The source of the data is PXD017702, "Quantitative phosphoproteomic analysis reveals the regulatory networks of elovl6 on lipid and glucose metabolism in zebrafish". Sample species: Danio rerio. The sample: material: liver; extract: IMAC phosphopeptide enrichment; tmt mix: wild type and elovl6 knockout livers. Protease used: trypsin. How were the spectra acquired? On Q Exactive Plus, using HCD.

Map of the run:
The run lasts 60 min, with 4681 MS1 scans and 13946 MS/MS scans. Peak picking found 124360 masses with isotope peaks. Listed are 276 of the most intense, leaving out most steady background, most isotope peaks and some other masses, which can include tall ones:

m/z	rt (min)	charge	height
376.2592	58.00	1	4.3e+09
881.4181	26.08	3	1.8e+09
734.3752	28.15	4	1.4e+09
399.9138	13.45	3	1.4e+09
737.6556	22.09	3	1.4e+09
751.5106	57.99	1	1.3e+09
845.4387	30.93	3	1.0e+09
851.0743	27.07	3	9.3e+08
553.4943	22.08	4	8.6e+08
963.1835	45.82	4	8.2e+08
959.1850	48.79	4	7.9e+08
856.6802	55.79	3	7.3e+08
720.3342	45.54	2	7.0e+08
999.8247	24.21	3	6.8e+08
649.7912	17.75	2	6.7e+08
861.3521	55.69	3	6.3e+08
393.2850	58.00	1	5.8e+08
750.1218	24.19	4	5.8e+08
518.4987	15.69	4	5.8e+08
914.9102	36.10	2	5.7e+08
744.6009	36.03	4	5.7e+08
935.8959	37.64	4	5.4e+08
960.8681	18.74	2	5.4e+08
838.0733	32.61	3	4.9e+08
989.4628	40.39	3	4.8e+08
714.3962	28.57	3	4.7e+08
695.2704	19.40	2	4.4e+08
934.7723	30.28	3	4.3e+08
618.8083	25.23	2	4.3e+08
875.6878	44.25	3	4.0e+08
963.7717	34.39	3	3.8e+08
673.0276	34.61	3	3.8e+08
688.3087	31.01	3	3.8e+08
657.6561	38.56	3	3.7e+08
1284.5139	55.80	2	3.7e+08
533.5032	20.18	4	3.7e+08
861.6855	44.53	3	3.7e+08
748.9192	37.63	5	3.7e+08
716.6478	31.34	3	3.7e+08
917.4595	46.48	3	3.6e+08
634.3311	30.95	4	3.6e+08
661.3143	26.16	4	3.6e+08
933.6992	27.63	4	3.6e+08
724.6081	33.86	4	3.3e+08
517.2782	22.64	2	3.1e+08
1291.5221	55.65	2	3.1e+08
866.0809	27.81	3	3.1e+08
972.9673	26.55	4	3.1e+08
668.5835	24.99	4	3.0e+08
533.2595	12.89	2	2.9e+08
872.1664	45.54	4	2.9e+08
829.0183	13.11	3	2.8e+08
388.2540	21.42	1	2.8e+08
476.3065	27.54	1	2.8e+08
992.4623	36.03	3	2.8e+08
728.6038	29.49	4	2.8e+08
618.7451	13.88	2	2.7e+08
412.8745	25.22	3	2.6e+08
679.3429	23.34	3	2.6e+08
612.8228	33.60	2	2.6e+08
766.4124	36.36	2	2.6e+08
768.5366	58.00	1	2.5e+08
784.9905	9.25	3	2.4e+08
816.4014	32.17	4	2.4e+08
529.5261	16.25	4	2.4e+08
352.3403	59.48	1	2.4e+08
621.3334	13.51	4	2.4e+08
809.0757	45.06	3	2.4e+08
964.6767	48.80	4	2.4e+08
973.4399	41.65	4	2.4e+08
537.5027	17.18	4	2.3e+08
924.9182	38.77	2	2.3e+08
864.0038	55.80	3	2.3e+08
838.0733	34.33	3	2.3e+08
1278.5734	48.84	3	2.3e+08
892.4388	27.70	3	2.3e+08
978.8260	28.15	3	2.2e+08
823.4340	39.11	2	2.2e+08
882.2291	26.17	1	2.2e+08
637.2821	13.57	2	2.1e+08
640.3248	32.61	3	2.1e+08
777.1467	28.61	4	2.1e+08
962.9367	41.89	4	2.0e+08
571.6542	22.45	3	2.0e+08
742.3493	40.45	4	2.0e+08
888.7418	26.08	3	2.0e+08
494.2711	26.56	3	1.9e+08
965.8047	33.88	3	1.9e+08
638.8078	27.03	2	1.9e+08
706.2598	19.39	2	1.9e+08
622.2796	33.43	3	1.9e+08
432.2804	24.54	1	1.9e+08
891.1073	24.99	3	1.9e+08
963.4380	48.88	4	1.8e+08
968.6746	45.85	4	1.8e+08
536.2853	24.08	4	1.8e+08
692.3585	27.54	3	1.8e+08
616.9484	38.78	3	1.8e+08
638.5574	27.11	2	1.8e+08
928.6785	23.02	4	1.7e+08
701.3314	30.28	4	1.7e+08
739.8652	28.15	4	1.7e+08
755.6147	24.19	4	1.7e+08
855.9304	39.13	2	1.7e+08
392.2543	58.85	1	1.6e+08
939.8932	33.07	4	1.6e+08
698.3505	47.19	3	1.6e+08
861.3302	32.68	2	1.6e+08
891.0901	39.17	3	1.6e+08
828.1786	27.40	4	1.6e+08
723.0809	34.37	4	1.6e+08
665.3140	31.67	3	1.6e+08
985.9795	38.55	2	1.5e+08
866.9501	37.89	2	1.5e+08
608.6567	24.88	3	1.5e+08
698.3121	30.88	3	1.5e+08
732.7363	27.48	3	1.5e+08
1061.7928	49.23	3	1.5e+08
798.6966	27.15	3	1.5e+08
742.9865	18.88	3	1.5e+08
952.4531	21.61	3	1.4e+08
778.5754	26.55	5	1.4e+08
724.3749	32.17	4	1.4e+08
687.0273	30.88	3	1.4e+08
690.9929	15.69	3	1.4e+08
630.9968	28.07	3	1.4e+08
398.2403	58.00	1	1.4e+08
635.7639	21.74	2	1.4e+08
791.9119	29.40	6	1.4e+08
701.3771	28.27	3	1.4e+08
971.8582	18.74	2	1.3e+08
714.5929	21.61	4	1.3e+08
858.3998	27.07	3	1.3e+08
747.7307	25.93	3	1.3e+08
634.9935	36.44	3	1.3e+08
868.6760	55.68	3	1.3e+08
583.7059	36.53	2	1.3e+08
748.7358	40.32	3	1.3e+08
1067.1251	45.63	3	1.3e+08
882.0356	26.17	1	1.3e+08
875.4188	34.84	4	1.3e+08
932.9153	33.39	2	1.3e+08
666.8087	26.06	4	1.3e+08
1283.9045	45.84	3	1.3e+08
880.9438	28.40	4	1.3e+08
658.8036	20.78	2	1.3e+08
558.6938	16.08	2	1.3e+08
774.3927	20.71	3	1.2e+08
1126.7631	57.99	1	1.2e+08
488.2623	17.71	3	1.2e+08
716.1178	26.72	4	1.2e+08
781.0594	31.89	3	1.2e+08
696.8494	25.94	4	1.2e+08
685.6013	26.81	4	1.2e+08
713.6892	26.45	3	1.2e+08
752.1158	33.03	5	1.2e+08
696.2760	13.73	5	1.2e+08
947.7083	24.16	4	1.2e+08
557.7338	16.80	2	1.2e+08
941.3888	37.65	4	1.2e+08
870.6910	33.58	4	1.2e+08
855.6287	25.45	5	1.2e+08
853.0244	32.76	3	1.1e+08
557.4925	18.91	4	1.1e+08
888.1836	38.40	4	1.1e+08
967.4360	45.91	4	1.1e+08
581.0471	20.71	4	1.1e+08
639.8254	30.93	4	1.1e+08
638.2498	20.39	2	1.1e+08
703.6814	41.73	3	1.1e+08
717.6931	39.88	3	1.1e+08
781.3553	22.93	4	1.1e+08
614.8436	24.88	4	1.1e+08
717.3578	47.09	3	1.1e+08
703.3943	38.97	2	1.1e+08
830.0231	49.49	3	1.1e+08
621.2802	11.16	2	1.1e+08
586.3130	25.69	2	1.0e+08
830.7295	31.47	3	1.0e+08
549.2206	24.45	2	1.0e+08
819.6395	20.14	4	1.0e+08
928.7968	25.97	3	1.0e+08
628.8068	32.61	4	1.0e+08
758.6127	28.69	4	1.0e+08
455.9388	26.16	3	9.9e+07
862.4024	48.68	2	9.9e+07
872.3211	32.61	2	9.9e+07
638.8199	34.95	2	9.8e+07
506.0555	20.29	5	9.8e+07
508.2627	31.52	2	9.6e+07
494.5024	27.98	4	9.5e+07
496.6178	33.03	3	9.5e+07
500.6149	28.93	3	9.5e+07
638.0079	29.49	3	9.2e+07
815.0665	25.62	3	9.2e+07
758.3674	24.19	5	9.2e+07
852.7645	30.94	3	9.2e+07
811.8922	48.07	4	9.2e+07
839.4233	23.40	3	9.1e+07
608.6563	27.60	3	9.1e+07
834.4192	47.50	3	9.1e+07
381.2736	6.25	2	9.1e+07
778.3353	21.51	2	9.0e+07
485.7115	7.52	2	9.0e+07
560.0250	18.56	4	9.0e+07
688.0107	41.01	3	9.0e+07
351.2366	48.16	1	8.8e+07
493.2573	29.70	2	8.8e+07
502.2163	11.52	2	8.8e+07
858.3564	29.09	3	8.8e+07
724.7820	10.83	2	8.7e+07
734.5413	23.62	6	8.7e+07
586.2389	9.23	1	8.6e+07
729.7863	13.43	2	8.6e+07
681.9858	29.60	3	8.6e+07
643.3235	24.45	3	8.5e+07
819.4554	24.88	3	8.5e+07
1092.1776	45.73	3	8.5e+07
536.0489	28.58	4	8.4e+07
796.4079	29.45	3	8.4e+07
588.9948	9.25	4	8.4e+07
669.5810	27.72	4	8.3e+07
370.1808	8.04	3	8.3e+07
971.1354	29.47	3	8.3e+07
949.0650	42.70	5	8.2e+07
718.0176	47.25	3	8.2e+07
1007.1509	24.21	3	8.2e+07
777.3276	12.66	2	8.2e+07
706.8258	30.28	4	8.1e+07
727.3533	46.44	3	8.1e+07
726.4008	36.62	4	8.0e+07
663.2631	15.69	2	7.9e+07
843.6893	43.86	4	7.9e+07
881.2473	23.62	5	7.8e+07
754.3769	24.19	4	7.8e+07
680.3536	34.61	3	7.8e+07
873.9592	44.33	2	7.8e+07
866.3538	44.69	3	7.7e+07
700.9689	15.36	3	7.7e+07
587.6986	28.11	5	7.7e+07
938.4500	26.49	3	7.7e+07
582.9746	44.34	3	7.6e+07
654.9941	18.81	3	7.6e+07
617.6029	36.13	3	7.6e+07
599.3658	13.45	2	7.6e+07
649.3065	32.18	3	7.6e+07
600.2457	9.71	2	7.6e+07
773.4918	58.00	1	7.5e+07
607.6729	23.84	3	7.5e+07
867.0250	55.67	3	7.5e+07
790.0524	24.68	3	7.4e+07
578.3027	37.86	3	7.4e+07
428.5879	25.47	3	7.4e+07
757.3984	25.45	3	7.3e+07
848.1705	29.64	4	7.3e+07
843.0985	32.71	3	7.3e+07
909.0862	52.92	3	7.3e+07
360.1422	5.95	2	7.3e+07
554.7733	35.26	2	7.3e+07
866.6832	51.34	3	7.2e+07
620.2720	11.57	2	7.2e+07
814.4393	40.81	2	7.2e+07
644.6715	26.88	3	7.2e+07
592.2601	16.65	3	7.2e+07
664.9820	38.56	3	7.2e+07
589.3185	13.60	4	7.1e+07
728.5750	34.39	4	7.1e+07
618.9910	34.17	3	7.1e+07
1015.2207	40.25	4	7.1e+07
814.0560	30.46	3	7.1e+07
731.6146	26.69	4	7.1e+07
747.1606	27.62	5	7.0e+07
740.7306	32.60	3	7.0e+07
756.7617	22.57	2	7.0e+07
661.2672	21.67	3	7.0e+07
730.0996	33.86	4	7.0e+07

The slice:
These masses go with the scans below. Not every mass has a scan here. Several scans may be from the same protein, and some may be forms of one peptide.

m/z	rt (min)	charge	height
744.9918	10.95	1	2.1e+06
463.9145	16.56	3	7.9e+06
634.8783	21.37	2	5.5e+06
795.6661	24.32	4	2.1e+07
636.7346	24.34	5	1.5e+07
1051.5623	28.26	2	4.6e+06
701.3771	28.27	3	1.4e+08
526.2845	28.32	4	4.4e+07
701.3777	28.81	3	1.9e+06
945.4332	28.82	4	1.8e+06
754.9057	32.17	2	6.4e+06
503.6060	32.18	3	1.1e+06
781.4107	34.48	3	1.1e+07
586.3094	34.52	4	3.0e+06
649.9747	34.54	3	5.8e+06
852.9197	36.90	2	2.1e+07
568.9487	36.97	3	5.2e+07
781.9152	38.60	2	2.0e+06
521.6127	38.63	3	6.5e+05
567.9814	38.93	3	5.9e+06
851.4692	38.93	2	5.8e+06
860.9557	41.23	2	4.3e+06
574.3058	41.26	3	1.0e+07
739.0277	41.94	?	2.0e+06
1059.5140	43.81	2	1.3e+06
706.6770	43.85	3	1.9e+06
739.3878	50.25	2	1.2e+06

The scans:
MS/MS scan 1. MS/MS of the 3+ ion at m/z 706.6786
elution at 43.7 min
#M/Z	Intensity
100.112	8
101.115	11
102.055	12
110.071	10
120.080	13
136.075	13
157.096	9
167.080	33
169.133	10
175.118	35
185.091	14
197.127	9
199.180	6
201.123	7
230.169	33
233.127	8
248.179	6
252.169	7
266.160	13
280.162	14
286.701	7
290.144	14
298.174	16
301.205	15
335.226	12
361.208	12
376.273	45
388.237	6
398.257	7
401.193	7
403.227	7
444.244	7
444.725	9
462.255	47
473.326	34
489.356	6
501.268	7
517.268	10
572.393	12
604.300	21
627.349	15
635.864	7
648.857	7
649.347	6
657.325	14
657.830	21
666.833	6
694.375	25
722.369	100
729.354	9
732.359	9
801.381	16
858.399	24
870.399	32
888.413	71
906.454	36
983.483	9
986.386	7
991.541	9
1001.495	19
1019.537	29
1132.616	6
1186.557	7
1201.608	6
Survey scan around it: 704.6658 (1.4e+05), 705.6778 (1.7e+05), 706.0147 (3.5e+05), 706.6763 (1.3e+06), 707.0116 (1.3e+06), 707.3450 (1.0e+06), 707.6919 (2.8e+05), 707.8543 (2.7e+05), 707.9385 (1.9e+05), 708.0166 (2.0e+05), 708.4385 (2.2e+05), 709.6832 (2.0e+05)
Fragment ions:
  175.12 y1
  290.14 y2
  403.23 y3
  517.27 y4
  604.30 y5
  732.36 y6
  986.39 y8
  361.21 b1
  462.26 b2
  722.37 b4
  906.45 b6
  1019.54 b7
  1132.62 b8
  801.38 y7-H3PO4
  401.19 y7-H3PO4++
  888.41 y8-H3PO4
  1001.50 y9-H3PO4
  1201.61 y11-H3PO4
  870.40 y15-H2O++
  444.24 b2-H2O
  694.38 a4
  991.54 a7
  157.10 int(PS-CO)
  167.08 int(PS-H2O)
  185.09 int(PS)
  201.12 int(SL)
  280.16 int(PSL-H2O)
  298.17 int(PSL)
  136.08 imm Y
  230.17 tag ion
Putative IDs:
1. (tmt)-MTPYPSLISS(ph)QSNLDR (high)
2. (tmt)-MTPYPSLIS(ph)SQSNLDR (very low)
Same sequence; the site is what is uncertain.

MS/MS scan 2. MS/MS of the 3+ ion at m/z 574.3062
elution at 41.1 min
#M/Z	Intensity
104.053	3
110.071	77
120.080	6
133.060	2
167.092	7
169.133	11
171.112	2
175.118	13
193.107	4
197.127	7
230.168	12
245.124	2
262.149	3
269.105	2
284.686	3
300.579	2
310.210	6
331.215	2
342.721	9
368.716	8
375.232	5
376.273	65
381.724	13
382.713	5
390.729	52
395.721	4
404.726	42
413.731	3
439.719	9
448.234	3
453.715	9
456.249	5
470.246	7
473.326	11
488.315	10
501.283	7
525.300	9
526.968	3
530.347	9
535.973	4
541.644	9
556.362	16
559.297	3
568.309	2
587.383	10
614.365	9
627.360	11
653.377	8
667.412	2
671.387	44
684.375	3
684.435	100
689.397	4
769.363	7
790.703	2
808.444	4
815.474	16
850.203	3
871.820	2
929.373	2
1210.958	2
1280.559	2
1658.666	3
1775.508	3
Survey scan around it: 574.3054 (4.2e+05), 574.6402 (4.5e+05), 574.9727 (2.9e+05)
Fragment ions:
  175.12 y1
  262.15 y2
  375.23 y3
  488.32 y4
  587.38 y5
  684.44 y6
  342.72 y6++
  815.47 y7
  331.22 b1
  769.36 b5
  453.72 b6++
  245.12 y2-NH3
  667.41 y6-NH3
  501.28 b3-H3PO4
  614.37 b4-H3PO4
  671.39 b5-H3PO4
  808.44 b6-H3PO4
  404.73 b6-H3PO4++
  470.25 b7-H3PO4++
  568.31 b9-H3PO4++
  541.64 prec-H3PO4+++
  169.13 int(PV-CO)
  171.11 int(LG)
  197.13 int(PV)
  269.11 int(HM)
  310.21 int(PVL)
  104.05 imm M
  110.07 imm H
  230.17 tag ion
Putative IDs:
1. (tmt)-TTS(ph)LGHMPVLLSR (low)
2. (tmt)-TT(ph)SLGHMPVLLSR (very low)
Same sequence; the site is what is uncertain.

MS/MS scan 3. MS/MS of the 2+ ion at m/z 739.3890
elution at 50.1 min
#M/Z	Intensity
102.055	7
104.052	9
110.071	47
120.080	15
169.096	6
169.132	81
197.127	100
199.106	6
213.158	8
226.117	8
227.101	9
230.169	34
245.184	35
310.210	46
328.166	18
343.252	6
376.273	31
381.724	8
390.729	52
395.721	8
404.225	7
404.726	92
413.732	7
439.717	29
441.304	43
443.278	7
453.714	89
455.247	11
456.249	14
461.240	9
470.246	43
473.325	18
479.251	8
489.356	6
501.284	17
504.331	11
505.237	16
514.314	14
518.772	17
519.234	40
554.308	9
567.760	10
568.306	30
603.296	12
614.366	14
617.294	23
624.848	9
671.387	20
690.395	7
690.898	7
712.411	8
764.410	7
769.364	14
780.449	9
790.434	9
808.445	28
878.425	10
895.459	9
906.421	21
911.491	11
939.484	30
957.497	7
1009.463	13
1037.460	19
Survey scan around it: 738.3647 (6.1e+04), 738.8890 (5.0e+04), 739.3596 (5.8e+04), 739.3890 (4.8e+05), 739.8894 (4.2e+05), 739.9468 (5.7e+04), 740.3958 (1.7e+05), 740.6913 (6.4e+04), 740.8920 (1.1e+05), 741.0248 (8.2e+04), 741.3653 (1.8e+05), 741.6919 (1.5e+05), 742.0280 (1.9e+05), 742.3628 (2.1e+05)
Fragment ions:
  245.18 y2
  441.30 y4
  769.36 b5
  906.42 b6
  453.71 b6++
  1037.46 b7
  519.23 b7++
  567.76 b8++
  617.29 b9++
  501.28 b3-H3PO4
  614.37 b4-H3PO4
  671.39 b5-H3PO4
  808.45 b6-H3PO4
  404.73 b6-H3PO4++
  939.48 b7-H3PO4
  470.25 b7-H3PO4++
  518.77 b8-H3PO4++
  568.31 b9-H3PO4++
  624.85 b10-H3PO4++
  878.43 a6
  1009.46 a7
  690.40 prec-H3PO4++
  169.13 int(PV-CO)
  197.13 int(PV)
  213.16 int(VL)
  310.21 int(PVL)
  328.17 int(MPV)
  104.05 imm M
  110.07 imm H
  230.17 tag ion
  690.90 prec-H3PO4++ M+1
Putative IDs:
1. (tmt)-TTS(ph)LGHMPVLL (low)
2. (tmt)-TT(ph)SLGHMPVLL (very low)
3. (tmt)-T(ph)TSLGHMPVLL (very low)
Same sequence; the site is what is uncertain.

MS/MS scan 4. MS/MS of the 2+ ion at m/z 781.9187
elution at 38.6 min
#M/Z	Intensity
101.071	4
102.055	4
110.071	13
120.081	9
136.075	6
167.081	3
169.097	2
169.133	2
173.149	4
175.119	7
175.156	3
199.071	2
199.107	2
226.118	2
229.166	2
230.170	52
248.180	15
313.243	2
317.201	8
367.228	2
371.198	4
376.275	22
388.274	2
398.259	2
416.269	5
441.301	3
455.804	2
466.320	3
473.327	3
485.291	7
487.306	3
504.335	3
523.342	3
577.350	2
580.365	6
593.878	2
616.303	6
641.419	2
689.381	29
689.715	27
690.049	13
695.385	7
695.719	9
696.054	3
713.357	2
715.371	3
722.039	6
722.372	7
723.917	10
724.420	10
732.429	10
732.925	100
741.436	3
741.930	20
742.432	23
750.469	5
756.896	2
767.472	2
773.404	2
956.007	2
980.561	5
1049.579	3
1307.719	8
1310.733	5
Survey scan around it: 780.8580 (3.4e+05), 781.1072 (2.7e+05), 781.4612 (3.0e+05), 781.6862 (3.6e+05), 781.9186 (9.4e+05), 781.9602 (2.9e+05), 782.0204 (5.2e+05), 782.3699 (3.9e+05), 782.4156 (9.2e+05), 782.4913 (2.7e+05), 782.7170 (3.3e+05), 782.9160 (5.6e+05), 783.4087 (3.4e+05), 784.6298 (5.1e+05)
Fragment ions:
  376.28 y1
  523.34 y2
  580.37 y3
  750.47 y5
  980.56 y7
  317.20 b1
  416.27 b2
  367.23 y5-NH3++
  1049.58 y8-H3PO4
  398.26 b2-H2O
  485.29 b3-H3PO4
  388.27 a2
  732.93 prec-H3PO4++
  773.40 prec-NH3++
  102.06 imm E
  120.08 imm F
  230.17 tag ion
Putative IDs:
1. (tmt)-SVS(ph)TEGLGFK(tmt) (high)

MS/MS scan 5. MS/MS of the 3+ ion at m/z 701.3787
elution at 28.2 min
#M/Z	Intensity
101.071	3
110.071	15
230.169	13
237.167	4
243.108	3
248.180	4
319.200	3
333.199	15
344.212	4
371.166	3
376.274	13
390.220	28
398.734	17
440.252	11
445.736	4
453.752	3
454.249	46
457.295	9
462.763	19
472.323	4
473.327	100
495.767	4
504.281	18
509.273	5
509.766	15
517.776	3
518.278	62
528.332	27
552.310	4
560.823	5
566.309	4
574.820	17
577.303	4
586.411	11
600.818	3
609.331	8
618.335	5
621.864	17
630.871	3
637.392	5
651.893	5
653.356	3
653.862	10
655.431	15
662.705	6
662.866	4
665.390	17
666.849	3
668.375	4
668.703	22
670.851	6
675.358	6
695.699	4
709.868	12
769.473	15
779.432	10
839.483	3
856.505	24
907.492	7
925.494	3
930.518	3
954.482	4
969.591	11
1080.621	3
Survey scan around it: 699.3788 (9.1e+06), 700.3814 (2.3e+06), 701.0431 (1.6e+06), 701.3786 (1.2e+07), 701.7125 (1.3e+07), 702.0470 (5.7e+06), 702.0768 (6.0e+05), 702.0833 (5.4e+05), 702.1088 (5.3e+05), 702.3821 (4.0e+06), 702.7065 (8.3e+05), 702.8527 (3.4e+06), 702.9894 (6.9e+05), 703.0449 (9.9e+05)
Fragment ions:
  376.27 y1
  473.33 y2
  237.17 y2++
  586.41 y3
  954.48 y6
  344.21 b1
  457.30 b2
  528.33 b3
  665.39 b4
  333.20 b4++
  779.43 b5
  390.22 b5++
  907.49 b6
  454.25 b6++
  518.28 b7++
  574.82 b8++
  618.34 b9++
  675.36 b10++
  655.43 y4-H3PO4
  769.47 y5-H3PO4
  856.51 y6-H3PO4
  969.59 y7-H3PO4
  445.74 b6-NH3++
  509.27 b7-H2O++
  509.77 b7-NH3++
  566.31 b8-NH3++
  609.33 b9-H2O++
  666.85 b10-NH3++
  709.87 b11-H3PO4++
  637.39 a4
  695.70 prec-NH3+++
  243.11 int(NQ)
  371.17 int(NQQ)
  101.07 imm Q
  110.07 imm H
  230.17 tag ion
Putative IDs:
1. (tmt)-NLAHNQQLSNS(ph)LPK(tmt) (very high)

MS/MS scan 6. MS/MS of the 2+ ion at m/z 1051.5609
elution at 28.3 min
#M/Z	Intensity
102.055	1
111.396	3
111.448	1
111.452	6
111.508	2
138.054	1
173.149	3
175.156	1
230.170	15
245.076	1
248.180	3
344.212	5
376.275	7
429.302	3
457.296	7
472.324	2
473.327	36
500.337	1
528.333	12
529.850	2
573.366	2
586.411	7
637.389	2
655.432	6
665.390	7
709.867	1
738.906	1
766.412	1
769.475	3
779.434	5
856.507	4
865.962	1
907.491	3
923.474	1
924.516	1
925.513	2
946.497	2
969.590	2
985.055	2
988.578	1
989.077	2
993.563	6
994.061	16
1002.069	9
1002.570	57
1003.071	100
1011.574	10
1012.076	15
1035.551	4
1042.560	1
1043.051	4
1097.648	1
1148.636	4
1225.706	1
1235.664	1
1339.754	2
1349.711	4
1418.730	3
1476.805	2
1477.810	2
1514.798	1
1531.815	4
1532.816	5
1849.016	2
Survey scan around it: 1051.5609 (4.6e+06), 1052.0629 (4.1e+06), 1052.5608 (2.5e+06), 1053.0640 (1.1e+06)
Same neutral mass as scan 5, in a different charge state and at about the same time. Shared peaks include that scan's b2, b3, b4, b5, b6, y1, y2 and y3.
Fragment ions:
  376.28 y1
  473.33 y2
  586.41 y3
  344.21 b1
  457.30 b2
  528.33 b3
  665.39 b4
  779.43 b5
  907.49 b6
  1035.55 b7
  1148.64 b8
  1235.66 b9
  1349.71 b10
  655.43 y4-H3PO4
  769.48 y5-H3PO4
  856.51 y6-H3PO4
  969.59 y7-H3PO4
  1097.65 y8-H3PO4
  1225.71 y9-H3PO4
  1339.75 y10-H3PO4
  1476.81 y11-H3PO4
  738.91 y11-H3PO4++
  1418.73 b11-H3PO4
  709.87 b11-H3PO4++
  1531.82 b12-H3PO4
  766.41 b12-H3PO4++
  429.30 a2
  500.34 a3
  1002.57 prec-H3PO4++
  1042.56 prec-H2O++
  1043.05 prec-NH3++
  230.17 tag ion
  1003.07 prec-H3PO4++ M+1
  1477.81 y11-H3PO4 M+1
  1532.82 b12-H3PO4 M+1
Putative IDs:
1. (tmt)-NLAHNQQLSNS(ph)LPK(tmt) (very high)

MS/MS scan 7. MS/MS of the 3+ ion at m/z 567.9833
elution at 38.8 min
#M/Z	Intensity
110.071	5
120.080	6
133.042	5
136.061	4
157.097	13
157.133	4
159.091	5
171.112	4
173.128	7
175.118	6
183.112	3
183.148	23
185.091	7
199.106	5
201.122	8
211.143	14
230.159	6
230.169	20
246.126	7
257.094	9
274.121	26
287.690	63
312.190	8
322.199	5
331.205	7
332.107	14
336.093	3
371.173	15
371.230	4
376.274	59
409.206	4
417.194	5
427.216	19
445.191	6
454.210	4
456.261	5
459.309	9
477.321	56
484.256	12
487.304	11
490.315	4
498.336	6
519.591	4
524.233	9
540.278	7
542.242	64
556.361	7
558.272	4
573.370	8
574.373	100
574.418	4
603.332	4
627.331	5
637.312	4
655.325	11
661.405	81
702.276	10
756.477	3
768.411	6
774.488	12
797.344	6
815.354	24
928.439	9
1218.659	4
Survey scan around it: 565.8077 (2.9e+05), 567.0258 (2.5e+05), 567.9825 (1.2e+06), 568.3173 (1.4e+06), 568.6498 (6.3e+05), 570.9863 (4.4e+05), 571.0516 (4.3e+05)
Fragment ions:
  376.27 y1
  477.32 y2
  574.37 y3
  287.69 y3++
  661.41 y4
  331.21 y4++
  774.49 y5
  274.12 b2
  371.17 b3
  484.26 b4
  815.35 b7
  928.44 b8
  459.31 y2-H2O
  230.16 y2-H2O++
  556.36 y3-H2O
  322.20 y4-H2O++
  756.48 y5-H2O
  797.34 b7-H2O
  246.13 a2
  456.26 a4
  157.10 int(SP-CO)
  171.11 int(PT-CO)
  173.13 int(IS-CO)
  183.11 int(IS-H2O)
  183.15 int(PI-CO)
  185.09 int(SP)
  199.11 int(PT)
  201.12 int(IS)
  211.14 int(PI)
  312.19 int(PIT)
  332.11 int(TDD)
  427.22 int(PITD)
  445.19 int(ITDD)
  542.24 int(PITDD)
  655.33 int(PITDDI)
  133.04 imm C(cam)
  230.17 tag ion
Putative IDs:
1. IC(cam)PITDDIISPTK(tmt) (very high)

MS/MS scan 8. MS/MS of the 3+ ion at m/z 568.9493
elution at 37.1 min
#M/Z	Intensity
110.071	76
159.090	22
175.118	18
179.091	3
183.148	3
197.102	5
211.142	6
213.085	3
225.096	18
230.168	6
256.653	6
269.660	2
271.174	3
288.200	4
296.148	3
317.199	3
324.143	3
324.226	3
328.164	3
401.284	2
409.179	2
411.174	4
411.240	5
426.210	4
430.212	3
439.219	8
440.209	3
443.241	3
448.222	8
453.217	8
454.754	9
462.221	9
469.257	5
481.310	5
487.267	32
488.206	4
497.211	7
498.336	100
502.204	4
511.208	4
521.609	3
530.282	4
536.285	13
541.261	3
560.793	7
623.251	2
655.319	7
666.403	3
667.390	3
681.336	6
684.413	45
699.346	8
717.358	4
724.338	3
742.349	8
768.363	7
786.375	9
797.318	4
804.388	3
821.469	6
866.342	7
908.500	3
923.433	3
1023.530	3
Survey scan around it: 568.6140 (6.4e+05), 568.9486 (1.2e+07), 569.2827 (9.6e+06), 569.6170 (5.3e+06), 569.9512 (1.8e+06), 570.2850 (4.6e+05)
Fragment ions:
  175.12 y1
  288.20 y2
  401.28 y3
  498.34 y4
  684.41 y5
  821.47 y6
  411.24 y6++
  908.50 y7
  454.75 y7++
  1023.53 y8
  560.79 y9++
  317.20 b1
  797.32 b5
  511.21 b7++
  271.17 y2-NH3
  481.31 y4-NH3
  667.39 y5-NH3
  487.27 b3-H3PO4
  699.35 b5-H3PO4
  786.38 b6-H3PO4
  866.34 b6-H2O
  923.43 b7-H3PO4
  462.22 b7-H3PO4++
  502.20 b7-H2O++
  536.29 prec-H3PO4+++
  183.15 int(PL-CO)
  197.10 int(SH-CO)
  211.14 int(PL)
  213.09 int(PD)
  225.10 int(SH)
  296.15 int(HW-CO)
  324.14 int(HW)
  324.23 int(PLL)
  411.17 int(SHW)
  623.25 int(PDSHW)
  110.07 imm H
  159.09 imm W
  230.17 tag ion
Putative IDs:
1. (tmt)-STS(ph)PDSHWPLLR (moderate)
2. (tmt)-ST(ph)SPDSHWPLLR (very low)
Same sequence; the site is what is uncertain.

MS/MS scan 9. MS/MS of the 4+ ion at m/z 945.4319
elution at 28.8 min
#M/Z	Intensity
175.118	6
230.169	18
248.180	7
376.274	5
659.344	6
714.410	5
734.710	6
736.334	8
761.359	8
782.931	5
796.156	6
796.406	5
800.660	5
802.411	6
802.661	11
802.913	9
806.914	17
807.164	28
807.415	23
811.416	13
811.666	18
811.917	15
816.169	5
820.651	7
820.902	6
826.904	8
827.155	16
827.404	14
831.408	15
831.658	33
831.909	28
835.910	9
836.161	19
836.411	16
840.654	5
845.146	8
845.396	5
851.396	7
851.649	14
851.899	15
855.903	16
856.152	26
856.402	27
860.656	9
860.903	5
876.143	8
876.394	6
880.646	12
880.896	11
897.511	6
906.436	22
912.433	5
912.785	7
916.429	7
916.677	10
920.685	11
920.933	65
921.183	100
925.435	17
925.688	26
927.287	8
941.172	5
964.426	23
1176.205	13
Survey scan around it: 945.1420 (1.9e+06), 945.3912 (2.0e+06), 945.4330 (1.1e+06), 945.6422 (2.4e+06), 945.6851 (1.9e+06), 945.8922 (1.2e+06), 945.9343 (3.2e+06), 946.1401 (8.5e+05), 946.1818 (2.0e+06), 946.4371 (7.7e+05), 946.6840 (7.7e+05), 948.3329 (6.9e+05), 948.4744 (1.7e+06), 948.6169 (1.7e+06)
Fragment ions:
  175.12 y1
  736.33 y8
  964.43 y10
  761.36 b8++
  659.34 b10+++
  734.71 b12+++
  920.93 prec-H3PO4++++
  941.17 prec-NH3++++
  230.17 tag ion
  921.18 prec-H3PO4++++ M+1
Putative IDs:
1. (tmt)-NEC(cam)NQC(cam)K(tmt)EPK(tmt)PEGSGGGMS(ph)PMGGGFGGER (low)
2. (tmt)-NEC(cam)NQC(cam)K(tmt)EPK(tmt)PEGS(ph)GGGMSPMGGGFGGER (very low)
Same sequence; the site is what is uncertain.

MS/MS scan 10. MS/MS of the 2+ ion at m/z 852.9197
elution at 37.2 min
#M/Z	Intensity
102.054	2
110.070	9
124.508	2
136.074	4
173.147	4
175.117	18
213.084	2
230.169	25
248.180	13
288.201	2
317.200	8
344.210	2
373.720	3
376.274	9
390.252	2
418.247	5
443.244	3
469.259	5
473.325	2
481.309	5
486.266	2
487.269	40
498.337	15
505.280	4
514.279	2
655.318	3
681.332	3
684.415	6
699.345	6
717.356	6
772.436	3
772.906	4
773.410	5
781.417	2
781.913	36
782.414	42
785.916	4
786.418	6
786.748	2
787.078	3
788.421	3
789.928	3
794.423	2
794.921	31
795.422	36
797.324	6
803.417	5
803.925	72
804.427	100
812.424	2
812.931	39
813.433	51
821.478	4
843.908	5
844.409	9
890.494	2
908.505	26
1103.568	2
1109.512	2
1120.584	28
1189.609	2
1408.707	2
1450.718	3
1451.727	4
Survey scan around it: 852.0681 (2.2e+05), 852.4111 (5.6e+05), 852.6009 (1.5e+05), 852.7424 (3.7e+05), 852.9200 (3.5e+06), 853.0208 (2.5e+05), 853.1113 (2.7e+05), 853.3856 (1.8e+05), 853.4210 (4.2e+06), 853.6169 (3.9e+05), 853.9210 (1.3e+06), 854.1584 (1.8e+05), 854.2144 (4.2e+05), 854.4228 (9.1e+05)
Fragment ions:
  175.12 y1
  288.20 y2
  498.34 y4
  684.42 y5
  821.48 y6
  908.51 y7
  1120.58 y9
  317.20 b1
  418.25 b2
  797.32 b5
  481.31 y4-NH3
  890.49 y7-H2O
  1189.61 y10-H3PO4
  487.27 b3-H3PO4
  699.35 b5-H3PO4
  1109.51 b8-H3PO4
  390.25 a2
  803.93 prec-H3PO4++
  843.91 prec-H2O++
  110.07 imm H
  230.17 tag ion
  804.43 prec-H3PO4++ M+1
  844.41 prec-H2O++ M+1
Putative IDs:
1. (tmt)-STS(ph)PDSHWPLLR (very high)

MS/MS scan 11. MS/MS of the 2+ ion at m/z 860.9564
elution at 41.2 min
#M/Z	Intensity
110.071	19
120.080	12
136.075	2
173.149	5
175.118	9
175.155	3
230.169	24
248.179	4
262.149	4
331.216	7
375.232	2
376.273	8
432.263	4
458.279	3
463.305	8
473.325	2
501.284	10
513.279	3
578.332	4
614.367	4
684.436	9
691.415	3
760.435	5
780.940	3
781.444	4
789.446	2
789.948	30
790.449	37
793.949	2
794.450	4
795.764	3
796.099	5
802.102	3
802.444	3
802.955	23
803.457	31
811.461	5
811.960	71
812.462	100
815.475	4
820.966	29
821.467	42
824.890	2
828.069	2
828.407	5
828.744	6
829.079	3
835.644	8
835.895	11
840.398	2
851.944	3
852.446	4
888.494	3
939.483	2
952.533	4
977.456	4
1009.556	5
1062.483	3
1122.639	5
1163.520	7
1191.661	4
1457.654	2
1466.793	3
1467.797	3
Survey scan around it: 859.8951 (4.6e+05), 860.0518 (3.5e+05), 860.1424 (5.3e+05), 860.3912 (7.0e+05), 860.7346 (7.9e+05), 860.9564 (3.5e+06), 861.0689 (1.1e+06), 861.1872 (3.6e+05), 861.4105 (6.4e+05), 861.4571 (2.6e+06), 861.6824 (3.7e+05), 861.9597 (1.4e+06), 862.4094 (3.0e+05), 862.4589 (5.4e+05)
Fragment ions:
  175.12 y1
  262.15 y2
  375.23 y3
  684.44 y6
  815.48 y7
  952.53 y8
  1009.56 y9
  1122.64 y10
  331.22 b1
  432.26 b2
  1191.66 y11-H3PO4
  501.28 b3-H3PO4
  614.37 b4-H3PO4
  939.48 b7-H3PO4
  811.96 prec-H3PO4++
  851.94 prec-H2O++
  110.07 imm H
  230.17 tag ion
  812.46 prec-H3PO4++ M+1
  852.45 prec-H2O++ M+1
Putative IDs:
1. (tmt)-TTS(ph)LGHMPVLLSR (very high)

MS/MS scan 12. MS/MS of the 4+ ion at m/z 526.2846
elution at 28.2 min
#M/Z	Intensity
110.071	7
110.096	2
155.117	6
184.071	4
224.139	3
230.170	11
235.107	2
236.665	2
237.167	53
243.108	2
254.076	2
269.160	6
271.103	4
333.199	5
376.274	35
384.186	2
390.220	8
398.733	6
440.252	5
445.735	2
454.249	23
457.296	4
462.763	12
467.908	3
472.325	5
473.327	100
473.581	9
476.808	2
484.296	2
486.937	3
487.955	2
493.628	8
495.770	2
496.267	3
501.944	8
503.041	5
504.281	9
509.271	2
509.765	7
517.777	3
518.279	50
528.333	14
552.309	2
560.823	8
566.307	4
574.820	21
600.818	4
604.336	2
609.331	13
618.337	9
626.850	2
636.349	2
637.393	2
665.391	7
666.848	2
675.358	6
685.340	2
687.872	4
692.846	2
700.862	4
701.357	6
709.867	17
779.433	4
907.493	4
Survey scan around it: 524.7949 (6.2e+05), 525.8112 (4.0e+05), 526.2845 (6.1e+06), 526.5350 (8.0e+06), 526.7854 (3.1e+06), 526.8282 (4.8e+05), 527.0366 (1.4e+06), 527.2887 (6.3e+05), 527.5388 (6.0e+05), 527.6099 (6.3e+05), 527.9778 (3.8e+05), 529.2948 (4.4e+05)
The same neutral mass as scan 6, at another charge and at about the same time. Shared peaks include that scan's b2, b3, b4, b5, b6, y1 and y2.
Fragment ions:
  376.27 y1
  473.33 y2
  237.17 y2++
  457.30 b2
  528.33 b3
  665.39 b4
  333.20 b4++
  779.43 b5
  390.22 b5++
  907.49 b6
  454.25 b6++
  518.28 b7++
  574.82 b8++
  618.34 b9++
  675.36 b10++
  445.74 b6-NH3++
  509.27 b7-H2O++
  509.77 b7-NH3++
  566.31 b8-NH3++
  609.33 b9-H2O++
  666.85 b10-NH3++
  709.87 b11-H3PO4++
  637.39 a4
  243.11 int(NQ)
  110.07 imm H
  230.17 tag ion
Putative IDs:
1. (tmt)-NLAHNQQLSNS(ph)LPK(tmt) (moderate)
2. (tmt)-NLAHNQQLS(ph)NSLPK(tmt) (very low)
Same sequence; the site is what is uncertain.

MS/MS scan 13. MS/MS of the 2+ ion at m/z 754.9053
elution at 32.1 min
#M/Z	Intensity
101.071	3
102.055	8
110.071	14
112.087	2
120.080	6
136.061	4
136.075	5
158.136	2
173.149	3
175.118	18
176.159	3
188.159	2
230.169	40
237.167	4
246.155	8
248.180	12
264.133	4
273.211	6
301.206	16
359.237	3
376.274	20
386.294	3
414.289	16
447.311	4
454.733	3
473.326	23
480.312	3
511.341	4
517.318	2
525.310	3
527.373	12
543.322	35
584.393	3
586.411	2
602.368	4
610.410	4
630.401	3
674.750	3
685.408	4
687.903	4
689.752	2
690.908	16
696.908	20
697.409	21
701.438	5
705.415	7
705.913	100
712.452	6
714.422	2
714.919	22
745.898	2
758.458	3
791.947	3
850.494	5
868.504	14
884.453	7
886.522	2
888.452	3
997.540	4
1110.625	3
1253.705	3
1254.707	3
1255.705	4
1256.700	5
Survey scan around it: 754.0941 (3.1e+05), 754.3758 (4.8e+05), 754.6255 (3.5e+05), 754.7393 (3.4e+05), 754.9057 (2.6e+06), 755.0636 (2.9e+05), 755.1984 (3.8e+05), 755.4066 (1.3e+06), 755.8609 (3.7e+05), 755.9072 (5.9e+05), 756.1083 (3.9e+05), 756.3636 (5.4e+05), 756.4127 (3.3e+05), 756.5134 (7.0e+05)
Fragment ions:
  175.12 y1
  246.16 y2
  359.24 y3
  543.32 y5
  301.21 b1
  414.29 b2
  527.37 b3
  584.39 b4
  712.45 b5
  525.31 y5-H2O
  884.45 y9-H3PO4
  997.54 y10-H3PO4
  1110.63 y11-H3PO4
  868.50 b7-H3PO4
  273.21 a1
  386.29 a2
  705.91 prec-H3PO4++
  745.90 prec-H2O++
  101.07 imm Q
  112.09 imm R-NH3
  230.17 tag ion
Putative IDs:
1. (tmt)-ALIGQSS(ph)PSIAR (high)
2. (tmt)-ALIGQS(ph)SPSIAR (very low)
Same sequence; the site is what is uncertain.

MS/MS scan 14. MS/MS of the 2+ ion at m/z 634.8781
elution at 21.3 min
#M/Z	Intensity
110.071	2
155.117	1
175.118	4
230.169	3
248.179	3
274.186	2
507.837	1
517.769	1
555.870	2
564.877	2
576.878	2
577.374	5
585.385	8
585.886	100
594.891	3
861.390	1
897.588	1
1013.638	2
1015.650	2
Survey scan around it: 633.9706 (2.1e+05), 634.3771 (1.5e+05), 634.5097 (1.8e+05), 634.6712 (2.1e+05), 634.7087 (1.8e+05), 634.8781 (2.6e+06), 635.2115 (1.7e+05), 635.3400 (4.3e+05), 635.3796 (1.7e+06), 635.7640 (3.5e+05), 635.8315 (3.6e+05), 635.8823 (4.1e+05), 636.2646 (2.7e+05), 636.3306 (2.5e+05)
Fragment ions: no assignments
Putative IDs: none found

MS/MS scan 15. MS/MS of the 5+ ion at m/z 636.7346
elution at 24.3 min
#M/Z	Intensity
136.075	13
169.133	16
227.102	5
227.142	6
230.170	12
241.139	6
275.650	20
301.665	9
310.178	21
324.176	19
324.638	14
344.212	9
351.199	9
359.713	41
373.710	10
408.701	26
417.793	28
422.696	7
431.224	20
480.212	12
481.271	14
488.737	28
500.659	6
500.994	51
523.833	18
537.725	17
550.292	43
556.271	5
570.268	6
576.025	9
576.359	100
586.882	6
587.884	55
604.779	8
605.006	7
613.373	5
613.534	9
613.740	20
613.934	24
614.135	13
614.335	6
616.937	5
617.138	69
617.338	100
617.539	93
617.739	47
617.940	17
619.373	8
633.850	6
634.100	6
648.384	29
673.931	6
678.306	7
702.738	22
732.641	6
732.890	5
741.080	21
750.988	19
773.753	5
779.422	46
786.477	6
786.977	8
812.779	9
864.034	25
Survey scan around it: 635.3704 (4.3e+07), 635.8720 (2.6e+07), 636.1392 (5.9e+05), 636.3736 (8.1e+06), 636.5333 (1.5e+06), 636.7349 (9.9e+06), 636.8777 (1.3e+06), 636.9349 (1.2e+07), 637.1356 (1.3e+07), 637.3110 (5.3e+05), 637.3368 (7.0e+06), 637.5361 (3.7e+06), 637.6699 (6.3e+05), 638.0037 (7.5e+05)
Fragment ions:
  417.79 y3++
  523.83 y5++
  750.99 y7++
  500.99 y7+++
  864.03 y9++
  576.36 y9+++
  619.37 y10+++
  648.38 y11+++
  702.74 y12+++
  741.08 y13+++
  779.42 y14+++
  344.21 b1
  481.27 b2
  241.14 b2++
  324.64 b3++
  422.70 b5++
  480.21 b6++
  537.73 b7++
  550.29 b3-H3PO4
  275.65 b3-H3PO4++
  324.18 b4-H3PO4++
  373.71 b5-H3PO4++
  431.22 b6-H3PO4++
  488.74 b7-H3PO4++
  570.27 b8-H3PO4++
  678.31 b10-H3PO4++
  617.14 prec-H3PO4^5
  227.10 int(EP)
  136.08 imm Y
  230.17 tag ion
  617.34 prec-H3PO4^5 M+1
  617.54 prec-H3PO4^5 M+2
  617.74 prec-H3PO4^5 M+3
Putative IDs:
1. (tmt)-NHS(ph)PVDDYSEPEPK(tmt)PDTK(tmt)K(tmt) (very high)

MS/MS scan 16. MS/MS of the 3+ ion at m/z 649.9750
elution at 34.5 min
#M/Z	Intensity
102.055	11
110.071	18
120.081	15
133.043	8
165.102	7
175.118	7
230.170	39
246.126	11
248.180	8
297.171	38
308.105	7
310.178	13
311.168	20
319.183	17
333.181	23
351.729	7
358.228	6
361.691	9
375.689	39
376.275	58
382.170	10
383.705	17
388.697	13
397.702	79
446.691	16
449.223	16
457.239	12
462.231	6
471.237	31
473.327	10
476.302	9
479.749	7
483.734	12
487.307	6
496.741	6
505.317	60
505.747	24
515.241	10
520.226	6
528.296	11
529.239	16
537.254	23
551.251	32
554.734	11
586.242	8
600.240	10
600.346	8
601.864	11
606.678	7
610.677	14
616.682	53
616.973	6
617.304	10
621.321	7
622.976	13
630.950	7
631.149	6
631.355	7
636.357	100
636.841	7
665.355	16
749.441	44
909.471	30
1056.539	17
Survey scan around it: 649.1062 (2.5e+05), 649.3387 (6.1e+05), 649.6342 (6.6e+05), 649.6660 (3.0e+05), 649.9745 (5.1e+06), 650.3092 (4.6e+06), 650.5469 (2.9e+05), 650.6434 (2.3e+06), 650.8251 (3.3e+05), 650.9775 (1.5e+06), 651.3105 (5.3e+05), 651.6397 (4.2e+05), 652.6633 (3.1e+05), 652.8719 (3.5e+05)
Fragment ions:
  376.28 y1
  505.32 y2
  636.36 y3
  749.44 y4
  909.47 y5
  1056.54 y6
  358.23 b1
  382.17 b4++
  446.69 b5++
  520.23 b6++
  600.24 b7++
  487.31 y2-H2O
  528.30 b3-H3PO4
  665.36 b4-H3PO4
  333.18 b4-H3PO4++
  397.70 b5-H3PO4++
  471.24 b6-H3PO4++
  551.25 b7-H3PO4++
  308.11 int(FC(cam))
  102.06 imm E
  110.07 imm H
  120.08 imm F
  133.04 imm C(cam)
  230.17 tag ion
Putative IDs:
1. (tmt)-QT(ph)SHEFC(cam)IMEK(tmt) (low)
2. (tmt)-QTS(ph)HEFC(cam)IMEK(tmt) (low)
Same sequence; the site is what is uncertain.

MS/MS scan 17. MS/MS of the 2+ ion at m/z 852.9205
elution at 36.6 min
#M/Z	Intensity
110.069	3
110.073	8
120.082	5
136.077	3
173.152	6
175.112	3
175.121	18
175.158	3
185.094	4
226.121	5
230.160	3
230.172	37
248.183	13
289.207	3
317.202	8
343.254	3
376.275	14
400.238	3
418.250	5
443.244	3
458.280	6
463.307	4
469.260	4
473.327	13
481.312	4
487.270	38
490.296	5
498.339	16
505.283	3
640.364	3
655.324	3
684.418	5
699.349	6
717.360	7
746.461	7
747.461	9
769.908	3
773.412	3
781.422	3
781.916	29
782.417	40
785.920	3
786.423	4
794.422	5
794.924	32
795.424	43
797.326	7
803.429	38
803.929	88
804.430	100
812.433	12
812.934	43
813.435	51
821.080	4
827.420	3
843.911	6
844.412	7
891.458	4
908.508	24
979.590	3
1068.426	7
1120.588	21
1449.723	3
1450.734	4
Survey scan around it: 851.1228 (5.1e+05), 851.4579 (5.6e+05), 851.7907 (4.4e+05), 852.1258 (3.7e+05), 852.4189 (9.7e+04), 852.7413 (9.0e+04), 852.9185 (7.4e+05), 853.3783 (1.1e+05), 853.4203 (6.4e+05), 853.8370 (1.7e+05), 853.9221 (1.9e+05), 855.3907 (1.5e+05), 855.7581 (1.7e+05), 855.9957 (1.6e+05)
The same precursor as scan 10. Recurring here: that scan's b1, b2, b5, y1, y4, y5, y7 and y9.
Fragment ions:
  175.12 y1
  498.34 y4
  684.42 y5
  908.51 y7
  1120.59 y9
  317.20 b1
  418.25 b2
  797.33 b5
  481.31 y4-NH3
  400.24 b2-H2O
  487.27 b3-H3PO4
  699.35 b5-H3PO4
  289.21 a1
  803.93 prec-H3PO4++
  843.91 prec-H2O++
  110.07 imm H
  804.43 prec-H3PO4++ M+1
  844.41 prec-H2O++ M+1
Putative IDs:
1. (tmt)-STS(ph)PDSHWPLLR (very high)

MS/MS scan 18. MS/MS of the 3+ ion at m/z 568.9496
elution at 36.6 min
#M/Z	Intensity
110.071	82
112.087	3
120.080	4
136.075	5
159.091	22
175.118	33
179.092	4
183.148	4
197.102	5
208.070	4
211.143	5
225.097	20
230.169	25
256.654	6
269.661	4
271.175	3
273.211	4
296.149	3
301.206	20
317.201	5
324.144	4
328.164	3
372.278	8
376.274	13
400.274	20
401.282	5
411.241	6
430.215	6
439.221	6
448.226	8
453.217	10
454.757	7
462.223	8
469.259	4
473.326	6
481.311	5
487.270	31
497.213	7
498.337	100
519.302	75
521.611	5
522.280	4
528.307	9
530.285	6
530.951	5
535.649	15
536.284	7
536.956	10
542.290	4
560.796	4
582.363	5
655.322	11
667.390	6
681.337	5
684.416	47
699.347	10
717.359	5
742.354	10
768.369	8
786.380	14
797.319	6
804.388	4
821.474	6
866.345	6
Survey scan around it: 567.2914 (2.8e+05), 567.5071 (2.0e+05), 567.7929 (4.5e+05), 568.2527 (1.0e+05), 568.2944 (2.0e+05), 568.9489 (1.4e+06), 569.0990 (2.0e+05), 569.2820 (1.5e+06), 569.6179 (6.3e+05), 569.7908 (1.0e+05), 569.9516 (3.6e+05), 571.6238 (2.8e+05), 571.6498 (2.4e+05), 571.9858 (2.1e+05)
Same neutral mass as scan 17, in a different charge state and at about the same time. Shared peaks include scan 17's b1, b5, y1, y4 and y5.
Fragment ions:
  175.12 y1
  401.28 y3
  498.34 y4
  684.42 y5
  821.47 y6
  411.24 y6++
  454.76 y7++
  560.80 y9++
  317.20 b1
  797.32 b5
  271.18 y2-NH3
  481.31 y4-NH3
  667.39 y5-NH3
  487.27 b3-H3PO4
  699.35 b5-H3PO4
  786.38 b6-H3PO4
  866.35 b6-H2O
  462.22 b7-H3PO4++
  536.28 prec-H3PO4+++
  183.15 int(PL-CO)
  197.10 int(SH-CO)
  211.14 int(PL)
  225.10 int(SH)
  296.15 int(HW-CO)
  324.14 int(HW)
  110.07 imm H
  112.09 imm R-NH3
  159.09 imm W
  230.17 tag ion
Putative IDs:
1. (tmt)-STS(ph)PDSHWPLLR (high)
2. (tmt)-ST(ph)SPDSHWPLLR (very low)
Same sequence; the site is what is uncertain.

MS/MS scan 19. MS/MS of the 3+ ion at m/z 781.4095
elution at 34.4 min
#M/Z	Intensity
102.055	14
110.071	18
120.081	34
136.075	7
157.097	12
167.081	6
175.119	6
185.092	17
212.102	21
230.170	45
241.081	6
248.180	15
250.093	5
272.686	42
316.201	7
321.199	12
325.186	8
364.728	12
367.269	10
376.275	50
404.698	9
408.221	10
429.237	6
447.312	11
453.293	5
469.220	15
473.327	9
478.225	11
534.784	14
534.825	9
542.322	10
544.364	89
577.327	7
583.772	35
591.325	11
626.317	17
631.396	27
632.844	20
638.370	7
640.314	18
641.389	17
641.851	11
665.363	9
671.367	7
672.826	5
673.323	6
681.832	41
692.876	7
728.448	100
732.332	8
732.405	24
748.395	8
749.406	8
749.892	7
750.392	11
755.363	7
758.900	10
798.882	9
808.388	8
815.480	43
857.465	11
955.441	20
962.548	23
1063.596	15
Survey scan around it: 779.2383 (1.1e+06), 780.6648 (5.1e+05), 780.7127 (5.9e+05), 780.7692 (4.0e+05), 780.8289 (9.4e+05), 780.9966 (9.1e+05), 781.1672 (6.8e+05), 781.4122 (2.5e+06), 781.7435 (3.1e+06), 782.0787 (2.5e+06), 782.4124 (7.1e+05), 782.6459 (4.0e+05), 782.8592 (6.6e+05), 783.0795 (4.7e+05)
Fragment ions:
  376.28 y1
  447.31 y2
  544.36 y3
  272.69 y3++
  631.40 y4
  316.20 y4++
  728.45 y5
  364.73 y5++
  815.48 y6
  962.55 y7
  1063.60 y8
  955.44 b6
  478.23 b6++
  583.77 b8++
  750.39 y12-NH3++
  542.32 b3-H3PO4
  641.39 b4-H3PO4
  321.20 b4-H3PO4++
  808.39 b5-H2O
  404.70 b5-H2O++
  857.47 b6-H3PO4
  429.24 b6-H3PO4++
  469.22 b6-H2O++
  534.78 b8-H3PO4++
  591.33 b9-H3PO4++
  641.85 b10-H3PO4++
  681.83 b10-H2O++
  755.36 b11-H2O++
  798.88 b12-H2O++
  157.10 int(SP-CO)
  167.08 int(SP-H2O)
  185.09 int(SP)
  212.10 int(PN)
  325.19 int(PNI)
  102.06 imm E
  120.08 imm F
  230.17 tag ion
Putative IDs:
1. (tmt)-RSS(ph)VSEPNITFSPSPAK(tmt) (low)
2. (tmt)-RS(ph)SVSEPNITFSPSPAK(tmt) (low)
Same sequence; the site is what is uncertain.

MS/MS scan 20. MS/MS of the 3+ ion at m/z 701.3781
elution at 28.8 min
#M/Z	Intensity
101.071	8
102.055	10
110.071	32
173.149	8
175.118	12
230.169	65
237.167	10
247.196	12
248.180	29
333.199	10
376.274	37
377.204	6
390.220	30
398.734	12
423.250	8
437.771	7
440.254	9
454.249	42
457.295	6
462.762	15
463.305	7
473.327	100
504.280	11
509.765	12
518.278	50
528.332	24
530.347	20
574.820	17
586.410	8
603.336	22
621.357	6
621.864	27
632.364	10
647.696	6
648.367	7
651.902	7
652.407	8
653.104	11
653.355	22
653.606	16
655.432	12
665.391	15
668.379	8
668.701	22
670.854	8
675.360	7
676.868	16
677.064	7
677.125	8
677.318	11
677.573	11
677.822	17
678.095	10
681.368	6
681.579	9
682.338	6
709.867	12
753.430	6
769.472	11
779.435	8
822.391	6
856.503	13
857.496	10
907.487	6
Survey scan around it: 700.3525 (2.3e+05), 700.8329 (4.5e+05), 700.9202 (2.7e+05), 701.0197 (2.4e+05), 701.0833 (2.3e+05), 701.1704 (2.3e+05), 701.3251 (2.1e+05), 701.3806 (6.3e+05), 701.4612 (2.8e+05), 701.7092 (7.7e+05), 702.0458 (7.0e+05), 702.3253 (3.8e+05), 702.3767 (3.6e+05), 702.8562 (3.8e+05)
Same precursor as scan 5. Shared peaks include that scan's b6++, b7++, b8++, b10++, y1, y2, y2++ and y3.
Fragment ions:
  376.27 y1
  473.33 y2
  237.17 y2++
  586.41 y3
  377.20 y4++
  457.30 b2
  528.33 b3
  665.39 b4
  333.20 b4++
  779.44 b5
  390.22 b5++
  907.49 b6
  454.25 b6++
  518.28 b7++
  574.82 b8++
  675.36 b10++
  655.43 y4-H3PO4
  769.47 y5-H3PO4
  856.50 y6-H3PO4
  648.37 b4-NH3
  509.77 b7-NH3++
  709.87 b11-H3PO4++
  101.07 imm Q
  110.07 imm H
  230.17 tag ion
Putative IDs:
1. (tmt)-NLAHNQQLSNS(ph)LPK(tmt) (very high)

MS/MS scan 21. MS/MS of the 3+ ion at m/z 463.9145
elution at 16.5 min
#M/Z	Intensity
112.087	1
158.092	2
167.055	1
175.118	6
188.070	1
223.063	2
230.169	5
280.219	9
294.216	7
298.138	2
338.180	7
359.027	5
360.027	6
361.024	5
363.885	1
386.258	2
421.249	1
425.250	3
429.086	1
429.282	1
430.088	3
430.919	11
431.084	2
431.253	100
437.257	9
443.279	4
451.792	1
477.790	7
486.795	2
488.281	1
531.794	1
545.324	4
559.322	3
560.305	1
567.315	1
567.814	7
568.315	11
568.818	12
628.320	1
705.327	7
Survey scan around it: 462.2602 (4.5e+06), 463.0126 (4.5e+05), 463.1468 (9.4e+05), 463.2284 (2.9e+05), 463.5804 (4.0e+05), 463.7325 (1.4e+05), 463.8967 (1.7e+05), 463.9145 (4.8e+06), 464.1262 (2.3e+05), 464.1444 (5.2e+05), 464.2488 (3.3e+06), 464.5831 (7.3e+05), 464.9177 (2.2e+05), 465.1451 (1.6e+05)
Fragment ions:
  175.12 y1
  338.18 y2
  294.22 b1++
  386.26 b3++
  443.28 b4++
  158.09 y1-NH3
  705.33 y6-H3PO4
  477.79 b5-H3PO4++
  559.32 b6-H3PO4++
  431.25 prec-H3PO4+++
  112.09 imm R-NH3
  230.17 tag ion
Putative IDs:
1. (tmt)-K(tmt)PSNS(ph)YR (moderate)

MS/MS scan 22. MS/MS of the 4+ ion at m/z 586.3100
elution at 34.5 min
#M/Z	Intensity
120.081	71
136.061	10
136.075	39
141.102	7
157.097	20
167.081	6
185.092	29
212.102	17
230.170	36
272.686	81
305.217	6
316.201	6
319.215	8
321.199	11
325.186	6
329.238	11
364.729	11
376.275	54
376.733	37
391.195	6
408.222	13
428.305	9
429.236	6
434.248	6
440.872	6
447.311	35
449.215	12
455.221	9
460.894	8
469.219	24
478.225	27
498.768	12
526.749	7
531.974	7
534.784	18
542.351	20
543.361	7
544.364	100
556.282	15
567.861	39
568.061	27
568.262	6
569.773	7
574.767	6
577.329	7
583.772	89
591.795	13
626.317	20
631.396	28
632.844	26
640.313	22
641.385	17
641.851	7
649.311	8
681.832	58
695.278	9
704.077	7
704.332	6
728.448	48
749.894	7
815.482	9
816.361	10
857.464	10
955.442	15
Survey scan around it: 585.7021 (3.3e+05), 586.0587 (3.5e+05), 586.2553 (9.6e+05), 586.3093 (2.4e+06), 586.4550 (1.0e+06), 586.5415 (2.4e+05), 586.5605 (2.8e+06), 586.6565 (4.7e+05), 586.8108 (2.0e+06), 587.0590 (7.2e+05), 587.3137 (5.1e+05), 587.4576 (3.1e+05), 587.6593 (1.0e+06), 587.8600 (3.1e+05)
Fragment ions:
  376.28 y1
  447.31 y2
  544.36 y3
  272.69 y3++
  631.40 y4
  316.20 y4++
  728.45 y5
  364.73 y5++
  815.48 y6
  955.44 b6
  478.23 b6++
  526.75 b7++
  583.77 b8++
  641.39 b4-H3PO4
  321.20 b4-H3PO4++
  857.46 b6-H3PO4
  429.24 b6-H3PO4++
  469.22 b6-H2O++
  534.78 b8-H3PO4++
  574.77 b8-H2O++
  641.85 b10-H3PO4++
  681.83 b10-H2O++
  157.10 int(SP-CO)
  167.08 int(SP-H2O)
  185.09 int(SP)
  212.10 int(PN)
  325.19 int(PNI)
  120.08 imm F
  230.17 tag ion
Putative IDs:
1. (tmt)-RSS(ph)VSEPNITFSPSPAK(tmt) (moderate)
2. (tmt)-RS(ph)SVSEPNITFSPSPAK(tmt) (very low)
Same sequence; the site is what is uncertain.

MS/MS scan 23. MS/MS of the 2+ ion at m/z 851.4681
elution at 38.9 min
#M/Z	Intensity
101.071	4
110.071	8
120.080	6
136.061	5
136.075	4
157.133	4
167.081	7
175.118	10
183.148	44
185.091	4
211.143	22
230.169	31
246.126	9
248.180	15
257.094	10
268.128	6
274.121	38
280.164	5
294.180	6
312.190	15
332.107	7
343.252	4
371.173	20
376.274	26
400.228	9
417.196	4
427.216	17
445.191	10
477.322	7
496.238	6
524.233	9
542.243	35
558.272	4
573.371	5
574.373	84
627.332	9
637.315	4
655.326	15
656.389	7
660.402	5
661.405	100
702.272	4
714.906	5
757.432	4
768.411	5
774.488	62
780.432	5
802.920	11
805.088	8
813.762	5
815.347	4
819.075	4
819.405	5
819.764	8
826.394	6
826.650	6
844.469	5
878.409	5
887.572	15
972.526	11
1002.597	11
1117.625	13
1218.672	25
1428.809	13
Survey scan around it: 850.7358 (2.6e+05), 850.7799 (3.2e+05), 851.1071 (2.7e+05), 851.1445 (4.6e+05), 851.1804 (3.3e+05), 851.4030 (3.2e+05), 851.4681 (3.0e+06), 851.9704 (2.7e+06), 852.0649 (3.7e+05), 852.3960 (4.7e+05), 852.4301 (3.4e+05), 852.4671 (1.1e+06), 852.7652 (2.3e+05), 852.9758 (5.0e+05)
Same neutral mass as scan 7, at another charge and at about the same time. Shared peaks include scan 7's b2, b3, y1, y2, y3, y4 and y5.
Fragment ions:
  376.27 y1
  477.32 y2
  574.37 y3
  661.41 y4
  774.49 y5
  887.57 y6
  1002.60 y7
  1117.63 y8
  1218.67 y9
  1428.81 y11
  714.91 y11++
  274.12 b2
  371.17 b3
  246.13 a2
  167.08 int(SP-H2O)
  183.15 int(PI-CO)
  185.09 int(SP)
  211.14 int(PI)
  294.18 int(PIT-H2O)
  312.19 int(PIT)
  332.11 int(TDD)
  427.22 int(PITD)
  445.19 int(ITDD)
  542.24 int(PITDD)
  655.33 int(PITDDI)
  230.17 tag ion
Putative IDs:
1. IC(cam)PITDDIISPTK(tmt) (very high)

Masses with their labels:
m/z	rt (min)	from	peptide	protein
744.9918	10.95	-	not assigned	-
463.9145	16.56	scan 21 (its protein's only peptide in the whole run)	(tmt)-K(tmt)PSNS(ph)YR (uncertain)	plpp2b, if the peptide is right (rests on one peptide)
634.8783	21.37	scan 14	not assigned	-
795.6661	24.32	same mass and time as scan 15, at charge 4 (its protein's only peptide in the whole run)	(tmt)-NHS(ph)PVDDYSEPEPK(tmt)PDTK(tmt)K(tmt)	ckap5 (rests on one peptide)
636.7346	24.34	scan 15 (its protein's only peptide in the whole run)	(tmt)-NHS(ph)PVDDYSEPEPK(tmt)PDTK(tmt)K(tmt)	ckap5 (rests on one peptide)
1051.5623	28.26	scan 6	(tmt)-NLAHNQQLSNS(ph)LPK(tmt)	eef2k
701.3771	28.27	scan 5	(tmt)-NLAHNQQLSNS(ph)LPK(tmt)	eef2k
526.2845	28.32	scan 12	(tmt)-NLAHNQQLSNS(ph)LPK(tmt) (site uncertain)	eef2k
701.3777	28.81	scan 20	(tmt)-NLAHNQQLSNS(ph)LPK(tmt)	eef2k
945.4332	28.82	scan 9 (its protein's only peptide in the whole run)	(tmt)-NEC(cam)NQC(cam)K(tmt)EPK(tmt)PEGSGGGMS(ph)PMGGGFGGER (uncertain)	fus, if the peptide is right (rests on one peptide)
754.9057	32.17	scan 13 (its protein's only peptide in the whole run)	(tmt)-ALIGQSS(ph)PSIAR (site uncertain)	nde1 (rests on one peptide)
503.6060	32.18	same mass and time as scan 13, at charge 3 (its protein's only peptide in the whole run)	(tmt)-ALIGQSS(ph)PSIAR (site uncertain)	nde1 (rests on one peptide)
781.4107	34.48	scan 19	(tmt)-RSS(ph)VSEPNITFSPSPAK(tmt) (site uncertain)	trip12
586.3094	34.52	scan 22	(tmt)-RSS(ph)VSEPNITFSPSPAK(tmt) (site uncertain)	trip12
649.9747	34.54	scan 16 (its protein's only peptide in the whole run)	(tmt)-QT(ph)SHEFC(cam)IMEK(tmt) (site uncertain)	arhgap31 (rests on one peptide)
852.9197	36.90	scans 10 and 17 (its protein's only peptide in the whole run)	(tmt)-STS(ph)PDSHWPLLR	pcyt1bb (rests on one peptide)
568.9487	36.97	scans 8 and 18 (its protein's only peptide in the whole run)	(tmt)-STS(ph)PDSHWPLLR (site uncertain)	pcyt1bb (rests on one peptide)
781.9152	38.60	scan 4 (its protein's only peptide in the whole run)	(tmt)-SVS(ph)TEGLGFK(tmt)	camsap2b (rests on one peptide)
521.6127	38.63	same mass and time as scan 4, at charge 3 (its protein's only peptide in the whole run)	(tmt)-SVS(ph)TEGLGFK(tmt)	camsap2b (rests on one peptide)
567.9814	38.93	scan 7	IC(cam)PITDDIISPTK(tmt)	eef2k
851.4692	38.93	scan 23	IC(cam)PITDDIISPTK(tmt)	eef2k
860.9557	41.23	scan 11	(tmt)-TTS(ph)LGHMPVLLSR	eef2k
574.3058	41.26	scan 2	(tmt)-TTS(ph)LGHMPVLLSR (site uncertain)	eef2k
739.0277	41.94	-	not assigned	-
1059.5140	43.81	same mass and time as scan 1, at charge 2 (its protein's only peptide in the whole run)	(tmt)-MTPYPSLISS(ph)QSNLDR (site uncertain)	met (rests on one peptide)
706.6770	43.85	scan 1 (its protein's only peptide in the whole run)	(tmt)-MTPYPSLISS(ph)QSNLDR (site uncertain)	met (rests on one peptide)
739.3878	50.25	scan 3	(tmt)-TTS(ph)LGHMPVLL (site uncertain)	eef2k

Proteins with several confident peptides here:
- Scans 2, 3, 5, 6, 7, 11, 12, 20 and 23: 4 peptides of Eukaryotic elongation factor 2 kinase (eef2k, E7F318). These scans cover residues 50-62, 70-83 and 390-402 of its 744 residues.